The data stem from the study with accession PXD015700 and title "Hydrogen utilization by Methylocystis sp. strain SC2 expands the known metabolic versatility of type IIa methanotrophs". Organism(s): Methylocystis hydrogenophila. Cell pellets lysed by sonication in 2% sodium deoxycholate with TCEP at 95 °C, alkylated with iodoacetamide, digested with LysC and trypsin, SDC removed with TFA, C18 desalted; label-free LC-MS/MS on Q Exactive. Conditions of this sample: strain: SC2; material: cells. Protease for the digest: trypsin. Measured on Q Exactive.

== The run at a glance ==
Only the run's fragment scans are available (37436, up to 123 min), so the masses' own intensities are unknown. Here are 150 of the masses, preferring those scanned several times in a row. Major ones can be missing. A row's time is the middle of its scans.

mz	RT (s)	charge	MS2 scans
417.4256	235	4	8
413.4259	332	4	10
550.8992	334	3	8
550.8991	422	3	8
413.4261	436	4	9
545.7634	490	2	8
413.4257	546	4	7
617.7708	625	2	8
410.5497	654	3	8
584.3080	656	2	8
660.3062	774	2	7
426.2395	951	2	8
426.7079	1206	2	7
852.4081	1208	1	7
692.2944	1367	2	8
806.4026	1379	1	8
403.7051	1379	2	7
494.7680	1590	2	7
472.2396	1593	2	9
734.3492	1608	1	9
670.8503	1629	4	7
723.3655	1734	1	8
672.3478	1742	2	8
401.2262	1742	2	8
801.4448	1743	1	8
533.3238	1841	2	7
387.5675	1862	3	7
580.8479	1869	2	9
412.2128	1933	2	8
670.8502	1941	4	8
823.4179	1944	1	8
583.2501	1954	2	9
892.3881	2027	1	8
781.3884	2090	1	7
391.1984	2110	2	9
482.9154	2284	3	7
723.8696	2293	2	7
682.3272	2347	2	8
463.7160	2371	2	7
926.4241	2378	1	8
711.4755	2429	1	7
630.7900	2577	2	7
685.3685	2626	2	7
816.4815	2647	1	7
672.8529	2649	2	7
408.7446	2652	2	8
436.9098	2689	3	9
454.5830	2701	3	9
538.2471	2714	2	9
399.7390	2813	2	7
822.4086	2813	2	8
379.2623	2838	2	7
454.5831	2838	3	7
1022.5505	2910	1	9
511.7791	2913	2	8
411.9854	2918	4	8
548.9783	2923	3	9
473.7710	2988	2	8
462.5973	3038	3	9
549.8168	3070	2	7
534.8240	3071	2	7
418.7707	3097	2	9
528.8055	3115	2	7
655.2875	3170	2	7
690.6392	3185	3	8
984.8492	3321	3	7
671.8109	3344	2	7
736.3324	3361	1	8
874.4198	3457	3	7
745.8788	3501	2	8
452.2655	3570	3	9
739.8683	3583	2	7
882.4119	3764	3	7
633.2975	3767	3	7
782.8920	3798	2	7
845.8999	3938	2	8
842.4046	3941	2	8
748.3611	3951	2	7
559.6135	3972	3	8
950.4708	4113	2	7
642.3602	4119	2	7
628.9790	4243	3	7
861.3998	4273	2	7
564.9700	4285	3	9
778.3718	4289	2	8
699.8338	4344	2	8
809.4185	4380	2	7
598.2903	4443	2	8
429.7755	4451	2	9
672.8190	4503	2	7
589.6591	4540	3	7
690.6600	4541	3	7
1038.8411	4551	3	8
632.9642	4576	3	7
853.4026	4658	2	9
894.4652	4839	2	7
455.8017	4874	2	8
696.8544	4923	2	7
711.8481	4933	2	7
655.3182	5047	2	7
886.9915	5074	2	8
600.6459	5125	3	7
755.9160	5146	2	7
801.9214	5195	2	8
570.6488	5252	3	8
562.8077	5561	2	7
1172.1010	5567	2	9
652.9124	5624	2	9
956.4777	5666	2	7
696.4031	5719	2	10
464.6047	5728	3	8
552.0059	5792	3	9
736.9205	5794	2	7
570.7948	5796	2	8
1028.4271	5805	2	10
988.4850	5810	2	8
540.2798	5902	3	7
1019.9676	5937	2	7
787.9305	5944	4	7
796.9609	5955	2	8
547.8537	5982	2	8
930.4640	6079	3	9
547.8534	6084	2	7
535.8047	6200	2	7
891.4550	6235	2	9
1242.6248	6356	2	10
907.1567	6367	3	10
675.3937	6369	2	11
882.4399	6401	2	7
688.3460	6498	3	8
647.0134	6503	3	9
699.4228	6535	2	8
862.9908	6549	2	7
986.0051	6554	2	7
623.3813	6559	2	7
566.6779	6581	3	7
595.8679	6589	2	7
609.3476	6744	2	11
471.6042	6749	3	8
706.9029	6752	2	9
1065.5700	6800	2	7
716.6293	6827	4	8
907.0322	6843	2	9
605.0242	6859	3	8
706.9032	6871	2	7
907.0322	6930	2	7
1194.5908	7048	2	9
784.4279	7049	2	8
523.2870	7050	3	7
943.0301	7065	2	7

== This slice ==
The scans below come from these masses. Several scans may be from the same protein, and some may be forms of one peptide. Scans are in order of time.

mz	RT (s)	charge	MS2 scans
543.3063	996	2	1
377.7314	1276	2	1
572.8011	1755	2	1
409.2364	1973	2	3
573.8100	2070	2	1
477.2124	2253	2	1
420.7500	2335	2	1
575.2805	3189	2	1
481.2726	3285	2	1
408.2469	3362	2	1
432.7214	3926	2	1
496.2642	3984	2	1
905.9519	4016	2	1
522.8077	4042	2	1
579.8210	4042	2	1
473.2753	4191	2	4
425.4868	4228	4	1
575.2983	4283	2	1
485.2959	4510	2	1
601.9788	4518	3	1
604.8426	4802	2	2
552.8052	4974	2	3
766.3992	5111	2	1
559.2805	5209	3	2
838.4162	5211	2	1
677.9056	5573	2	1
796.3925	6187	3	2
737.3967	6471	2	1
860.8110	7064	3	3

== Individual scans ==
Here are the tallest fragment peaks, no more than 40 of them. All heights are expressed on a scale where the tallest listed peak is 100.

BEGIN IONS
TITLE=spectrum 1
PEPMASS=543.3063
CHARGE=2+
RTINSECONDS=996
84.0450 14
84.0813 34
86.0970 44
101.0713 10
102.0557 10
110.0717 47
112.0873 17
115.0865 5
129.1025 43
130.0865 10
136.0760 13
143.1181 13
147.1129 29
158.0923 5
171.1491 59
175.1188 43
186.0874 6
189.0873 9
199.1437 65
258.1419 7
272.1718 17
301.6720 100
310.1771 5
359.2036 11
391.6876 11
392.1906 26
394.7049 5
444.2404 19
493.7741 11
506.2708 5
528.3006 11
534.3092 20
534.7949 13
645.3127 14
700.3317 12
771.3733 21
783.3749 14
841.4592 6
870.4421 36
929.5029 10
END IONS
Possible peptides: {"VVVADSRSPR": "99%"}
Protein: Small ribosomal subunit protein bS16 (rpsP, A0A3G8M7C3, Methylocystis rosea)
Assigned peaks:
- 301.6720: y5 2+
- 199.1437: b2
- 171.1491: a2
- 175.1188: y1
- 870.4421: y8-NH3
- 771.3733: y7-NH3
- 444.2404: y8 2+
- 272.1718: y2
- 112.0873: immonium R-NH3
- 534.7949: precursor-NH3 2+
- 700.3317: y6-NH3
- 359.2036: y3
- 493.7741: y9 2+
- 158.0923: y1-NH3
- 394.7049: y7 2+

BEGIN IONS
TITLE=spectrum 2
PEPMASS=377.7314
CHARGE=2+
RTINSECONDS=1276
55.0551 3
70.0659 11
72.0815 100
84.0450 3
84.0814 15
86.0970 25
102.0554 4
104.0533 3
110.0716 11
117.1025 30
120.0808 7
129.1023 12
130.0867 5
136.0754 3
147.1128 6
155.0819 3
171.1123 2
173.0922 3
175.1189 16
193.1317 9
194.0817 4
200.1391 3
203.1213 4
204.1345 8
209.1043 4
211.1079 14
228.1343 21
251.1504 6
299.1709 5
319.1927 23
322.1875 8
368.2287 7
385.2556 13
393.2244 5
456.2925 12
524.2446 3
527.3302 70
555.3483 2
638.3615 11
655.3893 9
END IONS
Possible peptides: {"VQAAPIR": "99%"}
Protein: histidine kinase (F7D13_07275, A0ABX6EKB4, Methylocystis rosea)
Assigned peaks:
- 72.0815: immonium V
- 527.3302: y5
- 86.0970: immonium L/I
- 228.1343: b2
- 175.1189: y1
- 211.1079: b2-NH3
- 385.2556: y3
- 456.2925: y4
- 70.0659: immonium P
- 638.3615: y6-NH3
- 655.3893: y6
- 368.2287: y3-NH3
- 299.1709: b3
- 84.0450: immonium Q-NH3
- 200.1391: a2

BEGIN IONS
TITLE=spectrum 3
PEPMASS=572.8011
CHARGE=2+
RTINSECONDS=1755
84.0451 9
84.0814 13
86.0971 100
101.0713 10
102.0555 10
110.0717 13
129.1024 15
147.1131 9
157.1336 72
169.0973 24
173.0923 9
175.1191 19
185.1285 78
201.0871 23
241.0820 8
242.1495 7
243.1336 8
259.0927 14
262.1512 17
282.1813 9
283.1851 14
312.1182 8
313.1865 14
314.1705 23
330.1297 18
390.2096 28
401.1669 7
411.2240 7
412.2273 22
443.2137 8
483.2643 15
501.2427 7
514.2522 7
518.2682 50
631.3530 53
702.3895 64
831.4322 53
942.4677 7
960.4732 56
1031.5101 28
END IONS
Possible peptides: {"LAEEALQQSR": "99%"}
Protein: histidine kinase (F7D13_07275, A0ABX6EKB4, Methylocystis rosea)
Assigned peaks:
- 86.0971: immonium L/I
- 185.1285: b2
- 157.1336: a2
- 702.3895: y6
- 960.4732: y8
- 631.3530: y5
- 831.4322: y7
- 518.2682: y4
- 1031.5101: y9
- 390.2096: y3
- 201.0871: AE internal
- 314.1705: b3
- 175.1191: y1
- 330.1297: AEE internal
- 262.1512: y2
- 259.0927: EE internal
- 313.1865: ALQ internal
- 102.0555: immonium E
- 101.0713: immonium Q
- 173.0923: AE-CO internal
- 84.0451: immonium E-H2O
- 443.2137: b4
- 241.0820: EE-H2O internal
- 312.1182: AEE-H2O internal
- 501.2427: y4-NH3
- 401.1669: AEEA internal
- 942.4677: y8-H2O
- 514.2522: b5
- 242.1495: LQ internal

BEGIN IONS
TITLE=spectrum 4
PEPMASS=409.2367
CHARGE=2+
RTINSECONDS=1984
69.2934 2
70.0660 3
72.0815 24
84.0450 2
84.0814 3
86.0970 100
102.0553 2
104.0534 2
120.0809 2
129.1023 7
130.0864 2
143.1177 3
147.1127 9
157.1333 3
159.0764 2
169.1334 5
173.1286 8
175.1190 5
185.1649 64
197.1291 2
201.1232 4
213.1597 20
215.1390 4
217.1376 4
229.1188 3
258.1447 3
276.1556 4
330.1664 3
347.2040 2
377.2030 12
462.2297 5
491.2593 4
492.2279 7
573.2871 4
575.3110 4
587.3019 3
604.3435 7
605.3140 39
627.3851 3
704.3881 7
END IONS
Possible peptides: {"LVLDTEK": "99%"}
Protein: Small ribosomal subunit protein bS16 (rpsP, A0A3G8M7C3, Methylocystis rosea)
Assigned peaks:
- 86.0970: immonium L/I
- 185.1649: a2
- 605.3140: y5
- 72.0815: immonium V
- 213.1597: b2
- 377.2030: y3
- 147.1127: y1
- 704.3881: y6
- 492.2279: y4
- 129.1023: y1-H2O
- 276.1556: y2
- 201.1232: LD-CO internal
- 229.1188: LD internal
- 587.3019: y5-H2O
- 258.1447: y2-H2O
- 84.0814: immonium K-NH3
- 330.1664: LDT internal
- 84.0450: immonium E-H2O
- 130.0864: y1-NH3
- 102.0553: immonium E

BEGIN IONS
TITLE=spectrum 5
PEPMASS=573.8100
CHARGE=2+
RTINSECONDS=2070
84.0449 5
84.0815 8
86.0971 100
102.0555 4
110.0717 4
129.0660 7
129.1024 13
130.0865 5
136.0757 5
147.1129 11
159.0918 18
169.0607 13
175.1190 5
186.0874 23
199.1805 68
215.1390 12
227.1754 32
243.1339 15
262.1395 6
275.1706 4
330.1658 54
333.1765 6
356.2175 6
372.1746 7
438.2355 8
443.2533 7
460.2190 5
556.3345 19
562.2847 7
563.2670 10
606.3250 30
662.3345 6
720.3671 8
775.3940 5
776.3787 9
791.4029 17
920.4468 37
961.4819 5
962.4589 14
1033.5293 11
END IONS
Possible peptides: {"ILEANPAYQK": "99%"}
Protein: histidine kinase (F7D13_07275, A0ABX6EKB4, Methylocystis rosea)
Assigned peaks:
- 86.0971: immonium L/I
- 199.1805: a2
- 920.4468: y8
- 227.1754: b2
- 606.3250: y5
- 186.0874: AN internal
- 791.4029: y7
- 243.1339: LE internal
- 129.1024: y1-H2O
- 215.1390: LE-CO internal
- 147.1129: y1
- 1033.5293: y9
- 720.3671: y6
- 84.0815: immonium K-NH3
- 438.2355: y3
- 356.2175: b3
- 130.0865: y1-NH3
- 136.0757: immonium Y
- 460.2190: PAYQ internal
- 84.0449: immonium E-H2O
- 102.0555: immonium E
- 275.1706: y2

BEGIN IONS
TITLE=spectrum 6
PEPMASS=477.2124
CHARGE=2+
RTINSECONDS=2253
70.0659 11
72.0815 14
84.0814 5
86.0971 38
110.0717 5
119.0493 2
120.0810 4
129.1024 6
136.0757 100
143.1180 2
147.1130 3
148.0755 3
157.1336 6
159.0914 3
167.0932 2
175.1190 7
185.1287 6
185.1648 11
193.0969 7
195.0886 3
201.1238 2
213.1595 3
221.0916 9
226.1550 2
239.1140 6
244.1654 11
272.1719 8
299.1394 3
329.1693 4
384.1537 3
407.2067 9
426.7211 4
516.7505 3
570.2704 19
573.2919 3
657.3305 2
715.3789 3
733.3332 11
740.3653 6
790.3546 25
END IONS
Possible peptides: {"YGYYMTR": "99%"}
Protein: Class I SAM-dependent methyltransferase (F7D13_13275, A0ABX6EJG8, Methylocystis rosea)
Assigned peaks:
- 136.0757: immonium Y
- 790.3546: y6
- 570.2704: y4
- 733.3332: y5
- 407.2067: y3
- 221.0916: b2
- 193.0969: a2
- 175.1190: y1
- 384.1537: b3

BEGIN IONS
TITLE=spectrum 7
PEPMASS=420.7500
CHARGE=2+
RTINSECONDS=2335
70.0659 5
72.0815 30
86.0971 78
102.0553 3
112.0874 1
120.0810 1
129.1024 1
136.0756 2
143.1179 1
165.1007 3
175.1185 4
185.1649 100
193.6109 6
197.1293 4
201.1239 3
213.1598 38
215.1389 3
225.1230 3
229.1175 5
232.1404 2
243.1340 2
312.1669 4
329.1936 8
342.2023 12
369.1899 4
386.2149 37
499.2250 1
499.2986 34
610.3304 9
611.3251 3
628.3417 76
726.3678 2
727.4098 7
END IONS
Possible peptides: {"LVELGPGR": "99%"}
Protein: Class I SAM-dependent methyltransferase (F7D13_13275, A0ABX6EJG8, Methylocystis rosea)
Assigned peaks:
- 185.1649: a2
- 86.0971: immonium L/I
- 628.3417: y6
- 213.1598: b2
- 386.2149: y4
- 499.2986: y5
- 72.0815: immonium V
- 342.2023: b3
- 610.3304: y6-H2O
- 329.1936: y3
- 727.4098: y7
- 193.6109: y4 2+
- 229.1175: VE internal
- 70.0659: immonium P
- 175.1185: y1
- 369.1899: y4-NH3
- 312.1669: y3-NH3
- 201.1239: VE-CO internal
- 225.1230: EL-H2O internal
- 215.1389: EL-CO internal
- 102.0553: immonium E
- 232.1404: y2
- 243.1340: EL internal
- 112.0874: immonium R-NH3

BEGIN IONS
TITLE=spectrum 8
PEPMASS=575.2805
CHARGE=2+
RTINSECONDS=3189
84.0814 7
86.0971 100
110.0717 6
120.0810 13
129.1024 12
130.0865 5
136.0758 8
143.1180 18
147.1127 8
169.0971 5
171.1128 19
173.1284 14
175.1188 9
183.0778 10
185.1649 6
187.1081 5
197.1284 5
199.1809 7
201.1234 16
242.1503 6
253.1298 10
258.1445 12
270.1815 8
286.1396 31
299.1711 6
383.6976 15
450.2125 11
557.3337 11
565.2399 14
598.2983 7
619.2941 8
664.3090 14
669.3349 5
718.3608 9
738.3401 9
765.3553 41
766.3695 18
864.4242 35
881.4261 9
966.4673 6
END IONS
Possible peptides: {"DGIVTVDMSGR": "99%"}
Protein: histidine kinase (F7D13_07275, A0ABX6EKB4, Methylocystis rosea)
Assigned peaks:
- 86.0971: immonium L/I
- 765.3553: y7
- 864.4242: y8
- 286.1396: b3
- 171.1128: GI internal
- 143.1180: GI-CO internal
- 201.1234: VT internal
- 664.3090: y6
- 565.2399: y5
- 173.1284: VT-CO internal
- 258.1445: a3
- 450.2125: y4
- 175.1188: y1
- 270.1815: GIV internal

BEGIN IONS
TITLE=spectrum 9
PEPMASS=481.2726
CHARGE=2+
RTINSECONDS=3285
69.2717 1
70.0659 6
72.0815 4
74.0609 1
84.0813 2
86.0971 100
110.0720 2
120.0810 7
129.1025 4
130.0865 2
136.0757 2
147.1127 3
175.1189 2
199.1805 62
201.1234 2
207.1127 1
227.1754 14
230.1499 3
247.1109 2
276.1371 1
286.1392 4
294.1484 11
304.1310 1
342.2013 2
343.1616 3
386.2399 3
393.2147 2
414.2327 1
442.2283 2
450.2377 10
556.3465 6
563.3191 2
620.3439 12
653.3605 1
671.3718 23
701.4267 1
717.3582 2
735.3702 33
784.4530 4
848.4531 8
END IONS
Possible peptides: {"LLDGLGVM[+15.9949]K": "99%"}
Protein: Small ribosomal subunit protein bS16 (rpsP, A0A3G8M7C3, Methylocystis rosea)
Assigned peaks:
- 86.0971: immonium L/I
- 199.1805: a2
- 735.3702: y7
- 671.3718: y7-CH4SO
- 227.1754: b2
- 620.3439: y6
- 294.1484: y2
- 450.2377: y4
- 848.4531: y8
- 556.3465: y6-CH4SO
- 784.4530: y8-CH4SO
- 129.1025: y1-H2O
- 286.1392: LDG internal
- 72.0815: immonium V
- 386.2399: y4-CH4SO
- 147.1127: y1
- 230.1499: y2-CH4SO
- 343.1616: DGLG internal
- 247.1109: VM[+15.9949] internal
- 717.3582: y7-H2O
- 84.0813: immonium K-NH3
- 342.2013: b3
- 393.2147: y3
- 130.0865: y1-NH3
- 563.3191: y5
- 276.1371: y2-H2O
- 304.1310: GVM[+15.9949] internal

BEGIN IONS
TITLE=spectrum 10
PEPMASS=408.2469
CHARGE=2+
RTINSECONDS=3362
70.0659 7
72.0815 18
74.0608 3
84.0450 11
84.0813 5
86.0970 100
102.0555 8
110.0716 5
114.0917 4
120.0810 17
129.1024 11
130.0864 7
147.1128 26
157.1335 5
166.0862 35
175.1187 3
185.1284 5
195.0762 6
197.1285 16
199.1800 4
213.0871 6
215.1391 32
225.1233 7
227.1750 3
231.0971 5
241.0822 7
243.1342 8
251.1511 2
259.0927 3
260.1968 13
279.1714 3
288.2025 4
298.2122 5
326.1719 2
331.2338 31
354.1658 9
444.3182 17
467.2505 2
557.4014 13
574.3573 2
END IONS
Possible peptides: {"EELLALK": "90%"}
Protein: histidine kinase (F7D13_07275, A0ABX6EKB4, Methylocystis rosea)
Assigned peaks:
- 86.0970: immonium L/I
- 215.1391: EL-CO internal
- 331.2338: y3
- 147.1128: y1
- 444.3182: y4
- 557.4014: y5
- 260.1968: y2
- 84.0450: immonium E-H2O
- 129.1024: y1-H2O
- 354.1658: b3-H2O
- 102.0555: a1
- 243.1342: EL internal
- 130.0864: y1-NH3
- 225.1233: EL-H2O internal
- 241.0822: b2-H2O
- 84.0813: immonium K-NH3
- 298.2122: LLA internal
- 157.1335: LA-CO internal
- 185.1284: LA internal
- 231.0971: a2
- 199.1800: LL-CO internal
- 259.0927: b2
- 227.1750: LL internal
- 467.2505: b4-H2O

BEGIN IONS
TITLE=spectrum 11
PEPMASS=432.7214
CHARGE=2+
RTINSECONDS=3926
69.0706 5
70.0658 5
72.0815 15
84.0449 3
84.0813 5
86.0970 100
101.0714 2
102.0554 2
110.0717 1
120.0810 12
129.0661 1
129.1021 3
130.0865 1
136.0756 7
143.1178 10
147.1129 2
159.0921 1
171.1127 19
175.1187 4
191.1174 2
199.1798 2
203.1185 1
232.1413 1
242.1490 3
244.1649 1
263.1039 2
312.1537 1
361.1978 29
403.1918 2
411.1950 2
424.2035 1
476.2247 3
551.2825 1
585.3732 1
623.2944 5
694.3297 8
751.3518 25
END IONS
Possible peptides: {"IGAFDWR": "99%"}
Protein: histidine kinase (F7D13_07275, A0ABX6EKB4, Methylocystis rosea)
Assigned peaks:
- 86.0970: immonium L/I
- 361.1978: y2
- 751.3518: y6
- 171.1127: b2
- 120.0810: immonium F
- 143.1178: a2
- 694.3297: y5
- 623.2944: y4
- 175.1187: y1
- 476.2247: y3
- 242.1490: b3
- 263.1039: FD internal
- 101.0714: GA-CO internal
- 159.0921: immonium W
- 129.0661: GA internal
- 424.2035: precursor-NH3 2+
- 312.1537: y4 2+

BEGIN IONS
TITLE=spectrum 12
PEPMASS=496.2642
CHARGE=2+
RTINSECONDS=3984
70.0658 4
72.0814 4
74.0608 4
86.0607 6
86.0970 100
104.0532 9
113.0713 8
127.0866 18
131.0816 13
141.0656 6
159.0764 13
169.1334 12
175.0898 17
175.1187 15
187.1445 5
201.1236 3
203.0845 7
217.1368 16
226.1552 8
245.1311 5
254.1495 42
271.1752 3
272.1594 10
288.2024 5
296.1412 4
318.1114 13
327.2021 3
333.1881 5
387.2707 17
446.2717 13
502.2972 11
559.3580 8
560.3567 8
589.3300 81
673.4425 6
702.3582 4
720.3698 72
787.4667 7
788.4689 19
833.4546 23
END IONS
Possible peptides: {"GTLMSDVLR": "99%"}
Protein: Class I SAM-dependent methyltransferase (F7D13_13275, A0ABX6EJG8, Methylocystis rosea)
Assigned peaks:
- 86.0970: immonium L/I
- 589.3300: y5
- 720.3698: y6
- 254.1495: b3-H2O
- 833.4546: y7
- 387.2707: y3
- 217.1368: LM-CO internal
- 175.1187: y1
- 131.0816: a2
- 159.0764: b2
- 502.2972: y4
- 272.1594: b3
- 104.0532: immonium M
- 141.0656: b2-H2O
- 288.2024: y2
- 245.1311: LM internal
- 72.0814: immonium V
- 702.3582: y6-H2O
- 74.0608: immonium T
- 271.1752: y2-NH3
Apparently also in the isolation window: AMDLILTGR, 2+, precursor 495.28. Ions: b2 203.0845, b3 318.1114, y3 333.1881, y4 446.2717, y5 559.3580, y7 787.4667

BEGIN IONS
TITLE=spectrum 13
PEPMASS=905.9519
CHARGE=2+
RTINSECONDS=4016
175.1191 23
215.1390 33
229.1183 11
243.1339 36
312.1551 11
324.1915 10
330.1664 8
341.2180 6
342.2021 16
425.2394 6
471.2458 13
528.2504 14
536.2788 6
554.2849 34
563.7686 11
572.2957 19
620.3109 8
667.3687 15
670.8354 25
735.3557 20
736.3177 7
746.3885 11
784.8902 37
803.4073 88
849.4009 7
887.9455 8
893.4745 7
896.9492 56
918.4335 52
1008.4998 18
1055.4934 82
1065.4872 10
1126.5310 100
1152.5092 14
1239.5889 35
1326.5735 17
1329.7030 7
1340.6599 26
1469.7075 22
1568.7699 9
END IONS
Possible peptides: {"EIVETIAHDGPMTLER": "99%"}
Protein: Class I SAM-dependent methyltransferase (F7D13_13275, A0ABX6EJG8, Methylocystis rosea)
Assigned peaks:
- 1126.5310: y10
- 803.4073: y7
- 1055.4934: y9
- 896.9492: precursor-H2O 2+
- 918.4335: y8
- 784.8902: y14 2+
- 243.1339: b2
- 554.2849: b5-H2O
- 215.1390: a2
- 1340.6599: y12
- 670.8354: y12 2+
- 175.1191: y1
- 1469.7075: y13
- 735.3557: y13 2+
- 572.2957: b5
- 1008.4998: b9
- 342.2021: b3
- 667.3687: b6-H2O
- 528.2504: y9 2+
- 471.2458: b4
- 563.7686: y10 2+
- 312.1551: VET-H2O internal
- 746.3885: y6
- 229.1183: VE internal
- 324.1915: b3-H2O
- 1568.7699: y14
- 620.3109: y11 2+
- 330.1664: VET internal
- 893.4745: b8

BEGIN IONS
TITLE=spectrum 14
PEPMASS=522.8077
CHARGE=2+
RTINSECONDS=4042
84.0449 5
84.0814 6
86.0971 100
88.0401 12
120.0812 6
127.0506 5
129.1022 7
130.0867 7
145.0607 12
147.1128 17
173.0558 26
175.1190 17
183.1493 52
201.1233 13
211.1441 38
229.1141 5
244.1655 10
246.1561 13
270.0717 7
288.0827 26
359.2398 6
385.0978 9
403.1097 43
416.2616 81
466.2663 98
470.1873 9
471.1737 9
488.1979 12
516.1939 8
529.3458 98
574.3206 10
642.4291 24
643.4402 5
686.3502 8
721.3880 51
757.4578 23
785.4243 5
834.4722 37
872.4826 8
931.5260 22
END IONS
Possible peptides: {"IPLFEQAVK": "99%"}
Protein: Glutamate--cysteine ligase (F7D13_15900, A0ABX6EKU8, Methylocystis rosea)
Assigned peaks:
- 86.0971: immonium L/I
- 466.2663: y8 2+
- 183.1493: a2
- 721.3880: y6
- 211.1441: b2
- 834.4722: y7
- 931.5260: y8
- 147.1128: y1
- 574.3206: y5
- 686.3502: PLFEQA internal
- 129.1022: y1-H2O
- 130.0867: y1-NH3
- 120.0812: immonium F
- 84.0814: immonium K-NH3
- 84.0449: immonium E-H2O

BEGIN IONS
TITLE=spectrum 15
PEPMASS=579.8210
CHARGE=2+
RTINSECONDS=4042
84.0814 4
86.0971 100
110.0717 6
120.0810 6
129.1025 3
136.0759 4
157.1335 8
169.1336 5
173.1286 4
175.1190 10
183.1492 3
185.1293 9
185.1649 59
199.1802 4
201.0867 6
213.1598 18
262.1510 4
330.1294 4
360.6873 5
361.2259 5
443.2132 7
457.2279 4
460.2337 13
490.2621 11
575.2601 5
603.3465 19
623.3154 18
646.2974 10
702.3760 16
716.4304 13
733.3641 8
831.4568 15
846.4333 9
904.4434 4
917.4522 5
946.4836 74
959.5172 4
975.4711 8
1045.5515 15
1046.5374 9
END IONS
Possible peptides: {"LVDDLLEVSR": "95%"}
Protein: histidine kinase (F7D13_07275, A0ABX6EKB4, Methylocystis rosea)
Assigned peaks:
- 86.0971: immonium L/I
- 946.4836: y8
- 185.1649: a2
- 603.3465: y5
- 213.1598: b2
- 1045.5515: y9
- 831.4568: y7
- 716.4304: y6
- 490.2621: y4
- 175.1190: y1
- 443.2132: b4
- 262.1510: y2
- 457.2279: DDLL internal
- 330.1294: VDD internal

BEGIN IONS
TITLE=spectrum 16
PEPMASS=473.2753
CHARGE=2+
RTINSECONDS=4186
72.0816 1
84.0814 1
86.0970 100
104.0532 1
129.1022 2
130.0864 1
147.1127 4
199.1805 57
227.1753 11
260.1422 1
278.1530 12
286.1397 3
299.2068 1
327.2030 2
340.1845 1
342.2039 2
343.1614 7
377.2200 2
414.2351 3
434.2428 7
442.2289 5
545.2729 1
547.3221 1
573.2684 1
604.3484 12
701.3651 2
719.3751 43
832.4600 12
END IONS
Against scan 9, this peptide measures about 15.99 Da lighter. Recurring here: that scan's b2, b3 and y1. Shifted by that mass: scan 9's y2 to 278.1530, y3 to 377.2200, y4 to 434.2428, y5 to 547.3221, y6 to 604.3484.
Possible peptides: {"LLDGLGVMK": "99%"}
Protein: Small ribosomal subunit protein bS16 (rpsP, A0A3G8M7C3, Methylocystis rosea)
Assigned peaks:
- 86.0970: immonium L/I
- 199.1805: a2
- 719.3751: y7
- 832.4600: y8
- 604.3484: y6
- 278.1530: y2
- 227.1753: b2
- 343.1614: DGLG internal
- 434.2428: y4
- 147.1127: y1
- 286.1397: LDG internal
- 129.1022: y1-H2O
- 377.2200: y3
- 701.3651: y7-H2O
- 342.2039: b3
- 327.2030: GLGV internal
- 547.3221: y5
- 104.0532: immonium M
- 130.0864: y1-NH3
- 260.1422: y2-H2O
- 84.0814: immonium K-NH3
- 72.0816: immonium V

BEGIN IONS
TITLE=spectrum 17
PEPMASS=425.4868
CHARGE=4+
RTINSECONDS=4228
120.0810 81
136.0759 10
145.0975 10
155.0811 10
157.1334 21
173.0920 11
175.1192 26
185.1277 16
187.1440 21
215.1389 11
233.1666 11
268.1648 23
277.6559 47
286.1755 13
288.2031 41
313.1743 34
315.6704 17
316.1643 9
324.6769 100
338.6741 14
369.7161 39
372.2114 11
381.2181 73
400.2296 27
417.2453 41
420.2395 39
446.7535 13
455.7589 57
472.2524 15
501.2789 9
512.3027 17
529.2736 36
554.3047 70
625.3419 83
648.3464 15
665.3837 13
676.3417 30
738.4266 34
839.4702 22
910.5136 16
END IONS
Possible peptides: {"RKDEFLATLAHELR": "99%"}
Protein: histidine kinase (F7D13_07275, A0ABX6EKB4, Methylocystis rosea)
Assigned peaks:
- 625.3419: y5
- 120.0810: immonium F
- 554.3047: y4
- 455.7589: y8 2+
- 277.6559: y4 2+
- 288.2031: y2
- 417.2453: y3
- 420.2395: y7 2+
- 369.7161: y6 2+
- 529.2736: b4
- 738.4266: y6
- 313.1743: y5 2+
- 676.3417: b5
- 400.2296: b3
- 175.1192: y1
- 268.1648: LAT-H2O internal
- 839.4702: y7
- 157.1334: LA-CO internal
- 187.1440: TL-CO internal
- 512.3027: y9 2+
- 185.1277: LA internal
- 910.5136: y8
- 648.3464: a5
- 472.2524: y12 3+
- 338.6741: b5 2+
- 286.1755: LAT internal
- 446.7535: y8-H2O 2+
- 173.0920: AT internal
- 215.1389: TL internal
- 145.0975: AT-CO internal
- 155.0811: AT-H2O internal
- 501.2789: a4

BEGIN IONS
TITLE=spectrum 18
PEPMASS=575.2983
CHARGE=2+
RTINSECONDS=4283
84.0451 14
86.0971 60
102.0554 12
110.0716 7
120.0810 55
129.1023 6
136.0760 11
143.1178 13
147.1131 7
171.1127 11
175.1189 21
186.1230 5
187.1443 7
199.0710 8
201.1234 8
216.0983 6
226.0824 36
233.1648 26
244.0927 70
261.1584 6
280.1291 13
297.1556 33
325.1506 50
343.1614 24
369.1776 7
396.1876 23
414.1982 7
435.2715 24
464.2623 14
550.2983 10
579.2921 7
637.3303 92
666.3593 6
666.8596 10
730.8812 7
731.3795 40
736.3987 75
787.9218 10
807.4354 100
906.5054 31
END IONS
Possible peptides: {"ENVAVSDFLR": "99%"}
Protein: histidine kinase (F7D13_07275, A0ABX6EKB4, Methylocystis rosea)
Assigned peaks:
- 807.4354: y7
- 637.3303: y5
- 736.3987: y6
- 244.0927: b2
- 86.0971: immonium L/I
- 120.0810: immonium F
- 325.1506: b3-H2O
- 226.0824: b2-H2O
- 906.5054: y8
- 233.1648: FL-CO internal
- 343.1614: b3
- 435.2715: y3
- 396.1876: b4-H2O
- 175.1189: y1
- 84.0451: immonium E-H2O
- 143.1178: VA-CO internal
- 102.0554: a1
- 171.1127: VA internal
- 550.2983: y4
- 414.1982: b4
- 261.1584: FL internal
- 216.0983: a2

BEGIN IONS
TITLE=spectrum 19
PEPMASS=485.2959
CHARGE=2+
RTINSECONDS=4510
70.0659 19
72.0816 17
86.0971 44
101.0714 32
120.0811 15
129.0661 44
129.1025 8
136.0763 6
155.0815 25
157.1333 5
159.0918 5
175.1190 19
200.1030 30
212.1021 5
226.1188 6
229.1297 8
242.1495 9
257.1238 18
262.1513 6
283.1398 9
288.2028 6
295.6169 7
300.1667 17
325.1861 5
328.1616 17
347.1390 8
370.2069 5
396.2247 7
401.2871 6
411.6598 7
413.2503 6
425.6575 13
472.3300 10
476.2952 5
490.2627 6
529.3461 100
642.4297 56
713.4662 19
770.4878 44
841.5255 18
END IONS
Possible peptides: {"GAAGALGALLR": "99%"}
Protein: Squalene synthase HpnC (hpnC, A0A3G8M0D5, Methylocystis rosea)
Assigned peaks:
- 529.3461: y5
- 642.4297: y6
- 770.4878: y8
- 129.0661: b2
- 86.0971: immonium L/I
- 101.0714: a2
- 200.1030: b3
- 175.1190: y1
- 713.4662: y7
- 257.1238: b4
- 841.5255: y9
- 328.1616: b5
- 300.1667: a5
- 242.1495: GAL internal
- 229.1297: a4
- 288.2028: y2
- 401.2871: y3
- 476.2952: precursor-H2O 2+

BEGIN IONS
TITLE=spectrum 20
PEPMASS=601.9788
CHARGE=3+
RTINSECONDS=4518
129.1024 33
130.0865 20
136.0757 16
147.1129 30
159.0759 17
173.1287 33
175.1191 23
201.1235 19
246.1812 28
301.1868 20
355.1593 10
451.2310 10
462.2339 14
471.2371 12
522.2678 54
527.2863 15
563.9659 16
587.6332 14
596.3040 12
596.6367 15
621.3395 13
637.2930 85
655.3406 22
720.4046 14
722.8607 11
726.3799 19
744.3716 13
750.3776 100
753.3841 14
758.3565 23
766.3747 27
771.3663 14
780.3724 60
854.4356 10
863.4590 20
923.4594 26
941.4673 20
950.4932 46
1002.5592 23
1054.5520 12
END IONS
Possible peptides: {"KATPEQAQSIIDAFER": "99%"}
Protein: Class I SAM-dependent methyltransferase (F7D13_13275, A0ABX6EJG8, Methylocystis rosea)
Assigned peaks:
- 750.3776: y6
- 637.2930: y5
- 522.2678: y4
- 950.4932: y8
- 173.1287: SI-CO internal
- 923.4594: b9-H2O
- 175.1191: y1
- 655.3406: b6
- 301.1868: b3
- 863.4590: y7
- 941.4673: b9
- 201.1235: SI internal
- 726.3799: b7
- 527.2863: b5
- 596.6367: precursor-NH3 3+ isotope
- 462.2339: b9-H2O 2+
- 471.2371: b9 2+
- 596.3040: precursor-NH3 3+
- 1054.5520: b10
- 355.1593: PEQ internal
- 451.2310: y3
- 854.4356: b8

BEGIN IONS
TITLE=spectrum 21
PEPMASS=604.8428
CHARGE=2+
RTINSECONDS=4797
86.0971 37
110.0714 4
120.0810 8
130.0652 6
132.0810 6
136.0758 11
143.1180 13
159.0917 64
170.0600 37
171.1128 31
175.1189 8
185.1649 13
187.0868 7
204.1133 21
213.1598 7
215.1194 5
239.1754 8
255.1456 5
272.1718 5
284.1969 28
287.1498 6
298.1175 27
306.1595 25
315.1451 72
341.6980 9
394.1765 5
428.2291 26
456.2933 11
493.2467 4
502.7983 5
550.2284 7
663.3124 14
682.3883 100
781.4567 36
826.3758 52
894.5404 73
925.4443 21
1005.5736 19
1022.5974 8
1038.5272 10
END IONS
Possible peptides: {"WQIVPEALPR": "99%"}
Protein: VOC family protein (F7D13_05320, A0ABX6EFB5, Methylocystis rosea)
Assigned peaks:
- 682.3883: y6
- 894.5404: y8
- 315.1451: b2
- 159.0917: immonium W
- 86.0971: immonium L/I
- 781.4567: y7
- 298.1175: b2-NH3
- 428.2291: b3
- 1005.5736: y9-NH3
- 185.1649: IV-CO internal
- 456.2933: y4
- 341.6980: y6 2+
- 1022.5974: y9
- 175.1189: y1
- 213.1598: IV internal
- 287.1498: a2
- 272.1718: y2
- 255.1456: y2-NH3
- 502.7983: y9-H2O 2+

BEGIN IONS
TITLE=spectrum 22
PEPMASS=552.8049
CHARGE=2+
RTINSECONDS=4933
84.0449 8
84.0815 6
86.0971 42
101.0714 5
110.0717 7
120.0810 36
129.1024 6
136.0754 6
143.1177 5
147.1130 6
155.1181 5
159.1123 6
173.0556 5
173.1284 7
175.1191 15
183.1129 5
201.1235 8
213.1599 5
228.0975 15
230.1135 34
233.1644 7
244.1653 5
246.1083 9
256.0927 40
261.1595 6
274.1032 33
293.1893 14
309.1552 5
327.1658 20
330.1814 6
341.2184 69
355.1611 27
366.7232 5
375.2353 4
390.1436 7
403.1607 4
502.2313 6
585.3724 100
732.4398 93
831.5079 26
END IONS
Possible peptides: {"DGTVFPISLR": "99%"}
Protein: a variant or close relative of histidine kinase (F7D13_07275, A0ABX6EKB4, Methylocystis rosea)
Assigned peaks:
- 585.3724: y5
- 732.4398: y6
- 86.0971: immonium L/I
- 256.0927: b3-H2O
- 120.0810: immonium F
- 274.1032: b3
- 355.1611: b4-H2O
- 831.5079: y7
- 175.1191: y1
- 293.1893: y5 2+
- 246.1083: a3
- 201.1235: TV internal
- 173.1284: TV-CO internal
- 502.2313: b5-H2O
- 366.7232: y6 2+
- 173.0556: b2
- 183.1129: TV-H2O internal
- 375.2353: y3

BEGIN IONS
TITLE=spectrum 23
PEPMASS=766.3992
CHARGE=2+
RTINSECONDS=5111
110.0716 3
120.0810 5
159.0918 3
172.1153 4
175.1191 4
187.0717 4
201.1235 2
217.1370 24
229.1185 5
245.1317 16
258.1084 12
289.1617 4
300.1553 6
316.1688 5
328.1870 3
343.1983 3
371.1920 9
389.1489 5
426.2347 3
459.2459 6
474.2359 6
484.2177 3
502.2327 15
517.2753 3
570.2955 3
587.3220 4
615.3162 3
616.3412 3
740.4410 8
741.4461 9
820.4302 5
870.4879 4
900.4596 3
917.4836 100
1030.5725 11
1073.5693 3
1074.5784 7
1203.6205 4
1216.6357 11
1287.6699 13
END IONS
Possible peptides: {"MLAGEIPGFVVENR": "99%"}
Protein: histidine kinase (F7D13_07275, A0ABX6EKB4, Methylocystis rosea)
Assigned peaks:
- 917.4836: y8
- 217.1370: a2
- 245.1317: b2
- 502.2327: b5
- 1287.6699: y12
- 258.1084: AGE internal
- 1030.5725: y9
- 1216.6357: y11
- 371.1920: LAGE internal
- 459.2459: y8 2+
- 474.2359: a5
- 300.1553: GEI internal
- 316.1688: b3
- 229.1185: VE internal
- 120.0810: immonium F
- 820.4302: y7
- 175.1191: y1
- 289.1617: y2
- 187.0717: GE internal
- 587.3220: a6
- 517.2753: y4
- 900.4596: y8-NH3
- 616.3412: y5
- 484.2177: b5-H2O
- 615.3162: b6
- 328.1870: VVE internal
- 201.1235: VE-CO internal

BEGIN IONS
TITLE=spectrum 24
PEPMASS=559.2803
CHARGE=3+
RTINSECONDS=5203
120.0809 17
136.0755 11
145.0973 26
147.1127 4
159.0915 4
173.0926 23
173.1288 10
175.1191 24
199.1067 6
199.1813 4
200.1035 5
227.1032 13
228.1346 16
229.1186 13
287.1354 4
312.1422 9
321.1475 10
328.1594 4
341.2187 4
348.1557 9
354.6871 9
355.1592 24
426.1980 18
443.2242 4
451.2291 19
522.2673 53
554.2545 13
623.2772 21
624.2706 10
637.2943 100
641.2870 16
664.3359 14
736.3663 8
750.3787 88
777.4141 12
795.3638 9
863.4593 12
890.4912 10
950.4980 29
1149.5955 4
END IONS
Against scan 20, the neutral mass is about 128.10 Da lighter. The peaks in common include that scan's y1, y3, y4, y5, y6, y7 and y8. Shifted by that mass: scan 20's b3 to 173.0926 (b2 here).
Possible peptides: {"ATPEQAQSIIDAFER": "99%"}
Protein: Class I SAM-dependent methyltransferase (F7D13_13275, A0ABX6EJG8, Methylocystis rosea)
Assigned peaks:
- 637.2943: y5
- 750.3787: y6
- 522.2673: y4
- 950.4980: y8
- 145.0973: a2
- 175.1191: y1
- 355.1592: PEQ internal
- 173.0926: b2
- 451.2291: y3
- 426.1980: PEQA internal
- 120.0809: immonium F
- 641.2870: PEQAQS internal
- 554.2545: PEQAQ internal
- 229.1186: ID internal
- 227.1032: PE internal
- 863.4593: y7
- 348.1557: AFE internal
- 795.3638: b8-H2O
- 199.1067: TP internal
- 200.1035: QA internal
- 287.1354: y2-NH3
- 328.1594: QAQ internal
- 1149.5955: y10

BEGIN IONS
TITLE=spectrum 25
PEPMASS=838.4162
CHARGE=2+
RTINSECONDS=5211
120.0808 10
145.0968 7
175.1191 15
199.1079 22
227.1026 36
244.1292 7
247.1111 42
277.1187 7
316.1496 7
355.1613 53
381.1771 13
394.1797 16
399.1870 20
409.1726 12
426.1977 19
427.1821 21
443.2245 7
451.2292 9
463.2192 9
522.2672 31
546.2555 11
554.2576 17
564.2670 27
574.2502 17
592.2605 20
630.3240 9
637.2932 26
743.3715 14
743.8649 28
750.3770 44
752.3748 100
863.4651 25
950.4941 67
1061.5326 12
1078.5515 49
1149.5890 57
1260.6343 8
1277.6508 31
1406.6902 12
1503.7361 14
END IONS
The same neutral mass as scan 24, at another charge and at about the same time. Recurring here: that scan's y1, y3, y4, y5, y6, y7, y8 and y10.
Possible peptides: {"ATPEQAQSIIDAFER": "99%"}
Protein: Class I SAM-dependent methyltransferase (F7D13_13275, A0ABX6EJG8, Methylocystis rosea)
Assigned peaks:
- 752.3748: y13 2+
- 950.4941: y8
- 1149.5890: y10
- 355.1613: PEQ internal
- 1078.5515: y9
- 750.3770: y6
- 227.1026: PE internal
- 522.2672: y4
- 1277.6508: y11
- 743.8649: y13-NH3 2+
- 637.2932: y5
- 863.4651: y7
- 199.1079: TP internal
- 399.1870: b4
- 426.1977: PEQA internal
- 554.2576: PEQAQ internal
- 175.1191: y1
- 1503.7361: y13
- 743.3715: y13-H2O 2+
- 381.1771: b4-H2O
- 1406.6902: y12
- 1061.5326: y9-NH3
- 120.0808: immonium F
- 451.2292: y3
- 630.3240: y11-H2O 2+
- 145.0968: a2
- 277.1187: FE internal

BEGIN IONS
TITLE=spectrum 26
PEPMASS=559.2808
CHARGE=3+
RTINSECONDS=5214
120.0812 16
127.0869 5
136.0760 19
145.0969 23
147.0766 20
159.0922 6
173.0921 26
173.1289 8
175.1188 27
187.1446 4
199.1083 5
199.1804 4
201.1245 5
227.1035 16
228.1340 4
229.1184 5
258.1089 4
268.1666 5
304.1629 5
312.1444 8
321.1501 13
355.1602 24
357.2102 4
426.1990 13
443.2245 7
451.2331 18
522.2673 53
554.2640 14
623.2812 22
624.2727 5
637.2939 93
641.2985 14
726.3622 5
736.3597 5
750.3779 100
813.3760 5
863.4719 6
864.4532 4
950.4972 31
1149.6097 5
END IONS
The same precursor as scan 24 and at about the same time. The peaks in common include scan 24's y1, y3, y4, y5, y6, y7, y8 and y10.
Possible peptides: {"ATPEQAQSIIDAFER": "99%"}
Protein: Class I SAM-dependent methyltransferase (F7D13_13275, A0ABX6EJG8, Methylocystis rosea)
Assigned peaks:
- 750.3779: y6
- 637.2939: y5
- 522.2673: y4
- 950.4972: y8
- 175.1188: y1
- 173.0921: b2
- 355.1602: PEQ internal
- 145.0969: a2
- 451.2331: y3
- 120.0812: immonium F
- 227.1035: PE internal
- 426.1990: PEQA internal
- 173.1289: SI-CO internal
- 863.4719: y7
- 201.1245: SI internal
- 199.1083: TP internal
- 304.1629: y2
- 229.1184: ID internal
- 813.3760: b8
- 1149.6097: y10
- 258.1089: EQ internal

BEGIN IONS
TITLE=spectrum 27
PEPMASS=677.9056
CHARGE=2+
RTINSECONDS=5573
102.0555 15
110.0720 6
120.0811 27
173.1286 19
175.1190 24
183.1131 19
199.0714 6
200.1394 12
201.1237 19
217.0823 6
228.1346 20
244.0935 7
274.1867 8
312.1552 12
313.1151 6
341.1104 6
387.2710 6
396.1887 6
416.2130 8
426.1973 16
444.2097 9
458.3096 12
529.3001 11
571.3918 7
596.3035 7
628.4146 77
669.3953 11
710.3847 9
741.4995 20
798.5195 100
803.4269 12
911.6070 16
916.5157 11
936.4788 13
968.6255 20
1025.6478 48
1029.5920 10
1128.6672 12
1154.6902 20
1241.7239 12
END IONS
Possible peptides: {"LSEGGLGIGLALVR": "99%"}
Protein: histidine kinase (F7D13_07275, A0ABX6EKB4, Methylocystis rosea)
Assigned peaks:
- 798.5195: y8
- 628.4146: y6
- 1025.6478: y11
- 175.1190: y1
- 1154.6902: y12
- 228.1346: GGL internal
- 741.4995: y7
- 968.6255: y10
- 173.1286: a2
- 183.1131: b2-H2O
- 201.1237: b2
- 911.6070: y9
- 426.1973: b5-H2O
- 102.0555: immonium E
- 458.3096: y4
- 1241.7239: y13
- 312.1552: b3-H2O
- 669.3953: precursor-NH3 2+
- 444.2097: b5
- 416.2130: a5
- 274.1867: y2
- 571.3918: y5
- 244.0935: EGG internal
- 596.3035: b7-H2O
- 217.0823: SE internal
- 387.2710: y3
- 199.0714: SE-H2O internal

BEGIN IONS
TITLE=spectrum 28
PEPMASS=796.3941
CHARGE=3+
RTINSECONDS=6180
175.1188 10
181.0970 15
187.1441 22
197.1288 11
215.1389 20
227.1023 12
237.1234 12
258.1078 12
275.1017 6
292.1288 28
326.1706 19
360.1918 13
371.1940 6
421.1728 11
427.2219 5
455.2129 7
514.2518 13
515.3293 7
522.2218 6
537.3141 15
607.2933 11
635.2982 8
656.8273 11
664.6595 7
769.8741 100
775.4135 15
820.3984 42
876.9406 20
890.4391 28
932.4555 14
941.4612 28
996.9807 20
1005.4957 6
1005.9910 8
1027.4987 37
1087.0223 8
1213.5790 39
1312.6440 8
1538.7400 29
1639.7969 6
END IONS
Possible peptides: {"LTYQELTPEVWHDMEAAVVR": "99%"}
Protein: histidine kinase (F7D13_07275, A0ABX6EKB4, Methylocystis rosea)
Assigned peaks:
- 769.8741: y13 2+
- 820.3984: y14 2+
- 1213.5790: y10
- 1027.4987: y9
- 1538.7400: y13
- 890.4391: y8
- 941.4612: y16 2+
- 292.1288: YQ internal
- 187.1441: a2
- 215.1389: b2
- 996.9807: y17-NH3 2+
- 876.9406: y15 2+
- 326.1706: PEV internal
- 775.4135: y7
- 932.4555: y16-H2O 2+
- 514.2518: y9 2+
- 360.1918: b3-H2O
- 227.1023: PE internal
- 258.1078: QE internal
- 197.1288: b2-H2O
- 607.2933: y10 2+
- 421.1728: YQE internal
- 656.8273: y11 2+
- 175.1188: y1
- 1087.0223: y18 2+
- 1312.6440: y11
- 1005.9910: y17 2+ isotope
- 635.2982: b5
- 515.3293: y5
- 522.2218: TYQE internal
- 1639.7969: y14
- 371.1940: QEL internal
- 1005.4957: y17 2+
- 427.2219: TPEV internal

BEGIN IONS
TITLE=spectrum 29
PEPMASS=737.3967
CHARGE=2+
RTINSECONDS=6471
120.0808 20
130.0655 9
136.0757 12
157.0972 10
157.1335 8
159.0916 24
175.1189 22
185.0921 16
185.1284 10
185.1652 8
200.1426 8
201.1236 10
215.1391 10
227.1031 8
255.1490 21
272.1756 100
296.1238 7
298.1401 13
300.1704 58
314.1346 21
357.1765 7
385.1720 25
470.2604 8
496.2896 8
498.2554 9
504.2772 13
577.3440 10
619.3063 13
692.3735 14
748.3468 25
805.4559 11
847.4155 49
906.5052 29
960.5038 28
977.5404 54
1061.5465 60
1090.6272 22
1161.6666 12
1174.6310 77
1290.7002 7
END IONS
Possible peptides: {"WIITLVEDVTER": "99%"}
Protein: a variant or close relative of histidine kinase (F7D13_07275, A0ABX6EKB4, Methylocystis rosea)
Assigned peaks:
- 272.1756: a2
- 1174.6310: y10
- 1061.5465: y9
- 300.1704: b2
- 847.4155: y7
- 960.5038: y8
- 748.3468: y6
- 159.0916: immonium W
- 175.1189: y1
- 504.2772: y4
- 619.3063: y5
- 215.1391: IT internal
- 201.1236: VT internal
- 496.2896: b4-H2O

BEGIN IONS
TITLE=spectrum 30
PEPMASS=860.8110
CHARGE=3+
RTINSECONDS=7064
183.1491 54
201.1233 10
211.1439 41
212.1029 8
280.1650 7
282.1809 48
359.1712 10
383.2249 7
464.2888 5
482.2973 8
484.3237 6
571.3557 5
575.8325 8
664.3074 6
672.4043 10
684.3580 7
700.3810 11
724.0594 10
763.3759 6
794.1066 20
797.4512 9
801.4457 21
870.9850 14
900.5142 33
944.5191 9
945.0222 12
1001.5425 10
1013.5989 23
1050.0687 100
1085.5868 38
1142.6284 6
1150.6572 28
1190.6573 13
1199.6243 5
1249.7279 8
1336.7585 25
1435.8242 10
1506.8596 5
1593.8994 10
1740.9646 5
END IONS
Possible peptides: {"VTPIAPNFFSAVSVHLVETSPVLR": "99%"}
Protein: Class I SAM-dependent methyltransferase (F7D13_13275, A0ABX6EJG8, Methylocystis rosea)
Assigned peaks:
- 1050.0687: y19 2+
- 183.1491: PI-CO internal
- 282.1809: PIA internal
- 211.1439: PI internal
- 1085.5868: y20 2+
- 900.5142: y8
- 1150.6572: y10
- 1336.7585: y12
- 1013.5989: y9
- 801.4457: y7
- 794.1066: y22 3+
- 870.9850: y16 2+
- 1190.6573: y22 2+
- 945.0222: y17 2+ isotope
- 672.4043: y6
- 201.1233: b2
- 1593.8994: y15
- 1435.8242: y13
- 359.1712: PNF internal
- 1001.5425: y18 2+
- 944.5191: y17 2+
- 797.4512: y15 2+
- 575.8325: y10 2+
- 1249.7279: y11
- 212.1029: PN internal
- 482.2973: b5
- 280.1650: b3-H2O
- 484.3237: y4
- 664.3074: PNFFSA internal
- 1740.9646: y16
- 571.3557: y5
- 1506.8596: y14
- 464.2888: b5-H2O

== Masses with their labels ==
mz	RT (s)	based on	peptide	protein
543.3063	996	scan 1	VVVADSRSPR	rpsP
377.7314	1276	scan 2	VQAAPIR	histidine kinase (A0ABX6EKB4)
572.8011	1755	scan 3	LAEEALQQSR	histidine kinase (A0ABX6EKB4)
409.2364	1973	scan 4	LVLDTEK	rpsP
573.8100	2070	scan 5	ILEANPAYQK	histidine kinase (A0ABX6EKB4)
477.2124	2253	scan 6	YGYYMTR	Class I SAM-dependent methyltransferase (A0ABX6EJG8)
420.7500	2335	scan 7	LVELGPGR	Class I SAM-dependent methyltransferase (A0ABX6EJG8)
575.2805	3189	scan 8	DGIVTVDMSGR	histidine kinase (A0ABX6EKB4)
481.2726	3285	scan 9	LLDGLGVM[+15.9949]K	rpsP
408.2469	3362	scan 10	EELLALK	histidine kinase (A0ABX6EKB4)
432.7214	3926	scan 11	IGAFDWR	histidine kinase (A0ABX6EKB4)
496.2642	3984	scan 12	GTLMSDVLR	Class I SAM-dependent methyltransferase (A0ABX6EJG8)
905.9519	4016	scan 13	EIVETIAHDGPMTLER	Class I SAM-dependent methyltransferase (A0ABX6EJG8)
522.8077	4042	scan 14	IPLFEQAVK	Glutamate--cysteine ligase (A0ABX6EKU8)
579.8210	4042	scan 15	LVDDLLEVSR	histidine kinase (A0ABX6EKB4)
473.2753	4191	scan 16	LLDGLGVMK	rpsP
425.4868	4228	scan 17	RKDEFLATLAHELR	histidine kinase (A0ABX6EKB4)
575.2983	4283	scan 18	ENVAVSDFLR	histidine kinase (A0ABX6EKB4)
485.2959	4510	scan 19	GAAGALGALLR	hpnC
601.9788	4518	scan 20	KATPEQAQSIIDAFER	Class I SAM-dependent methyltransferase (A0ABX6EJG8)
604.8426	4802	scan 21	WQIVPEALPR	VOC family protein (A0ABX6EFB5)
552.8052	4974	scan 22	DGTVFPISLR	a variant or close relative of histidine kinase (A0ABX6EKB4)
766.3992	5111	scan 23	MLAGEIPGFVVENR	histidine kinase (A0ABX6EKB4)
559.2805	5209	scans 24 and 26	ATPEQAQSIIDAFER	Class I SAM-dependent methyltransferase (A0ABX6EJG8)
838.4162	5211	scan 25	ATPEQAQSIIDAFER	Class I SAM-dependent methyltransferase (A0ABX6EJG8)
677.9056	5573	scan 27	LSEGGLGIGLALVR	histidine kinase (A0ABX6EKB4)
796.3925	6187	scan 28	LTYQELTPEVWHDMEAAVVR	histidine kinase (A0ABX6EKB4)
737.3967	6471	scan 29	WIITLVEDVTER	a variant or close relative of histidine kinase (A0ABX6EKB4)
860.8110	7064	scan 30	VTPIAPNFFSAVSVHLVETSPVLR	Class I SAM-dependent methyltransferase (A0ABX6EJG8)

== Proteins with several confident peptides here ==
- Scans 1, 4, 9 and 16: 3 peptides of Small ribosomal subunit protein bS16 (rpsP, A0A3G8M7C3, Methylocystis rosea). These scans cover residues 20-29, 52-58 and 76-84 of its 119 residues.
- Scans 2, 3, 5, 8, 10, 11, 15, 17, 18, 22, 23, 27, 28 and 29: 14 peptides of histidine kinase (F7D13_07275, A0ABX6EKB4, Methylocystis rosea) or of its close relatives.
- Scans 6, 7, 12, 13, 20, 24, 25, 26 and 30: 7 peptides of Class I SAM-dependent methyltransferase (F7D13_13275, A0ABX6EJG8, Methylocystis rosea). These scans cover residues 7-22, 33-39, 81-121 and 312-327 of its 360 residues.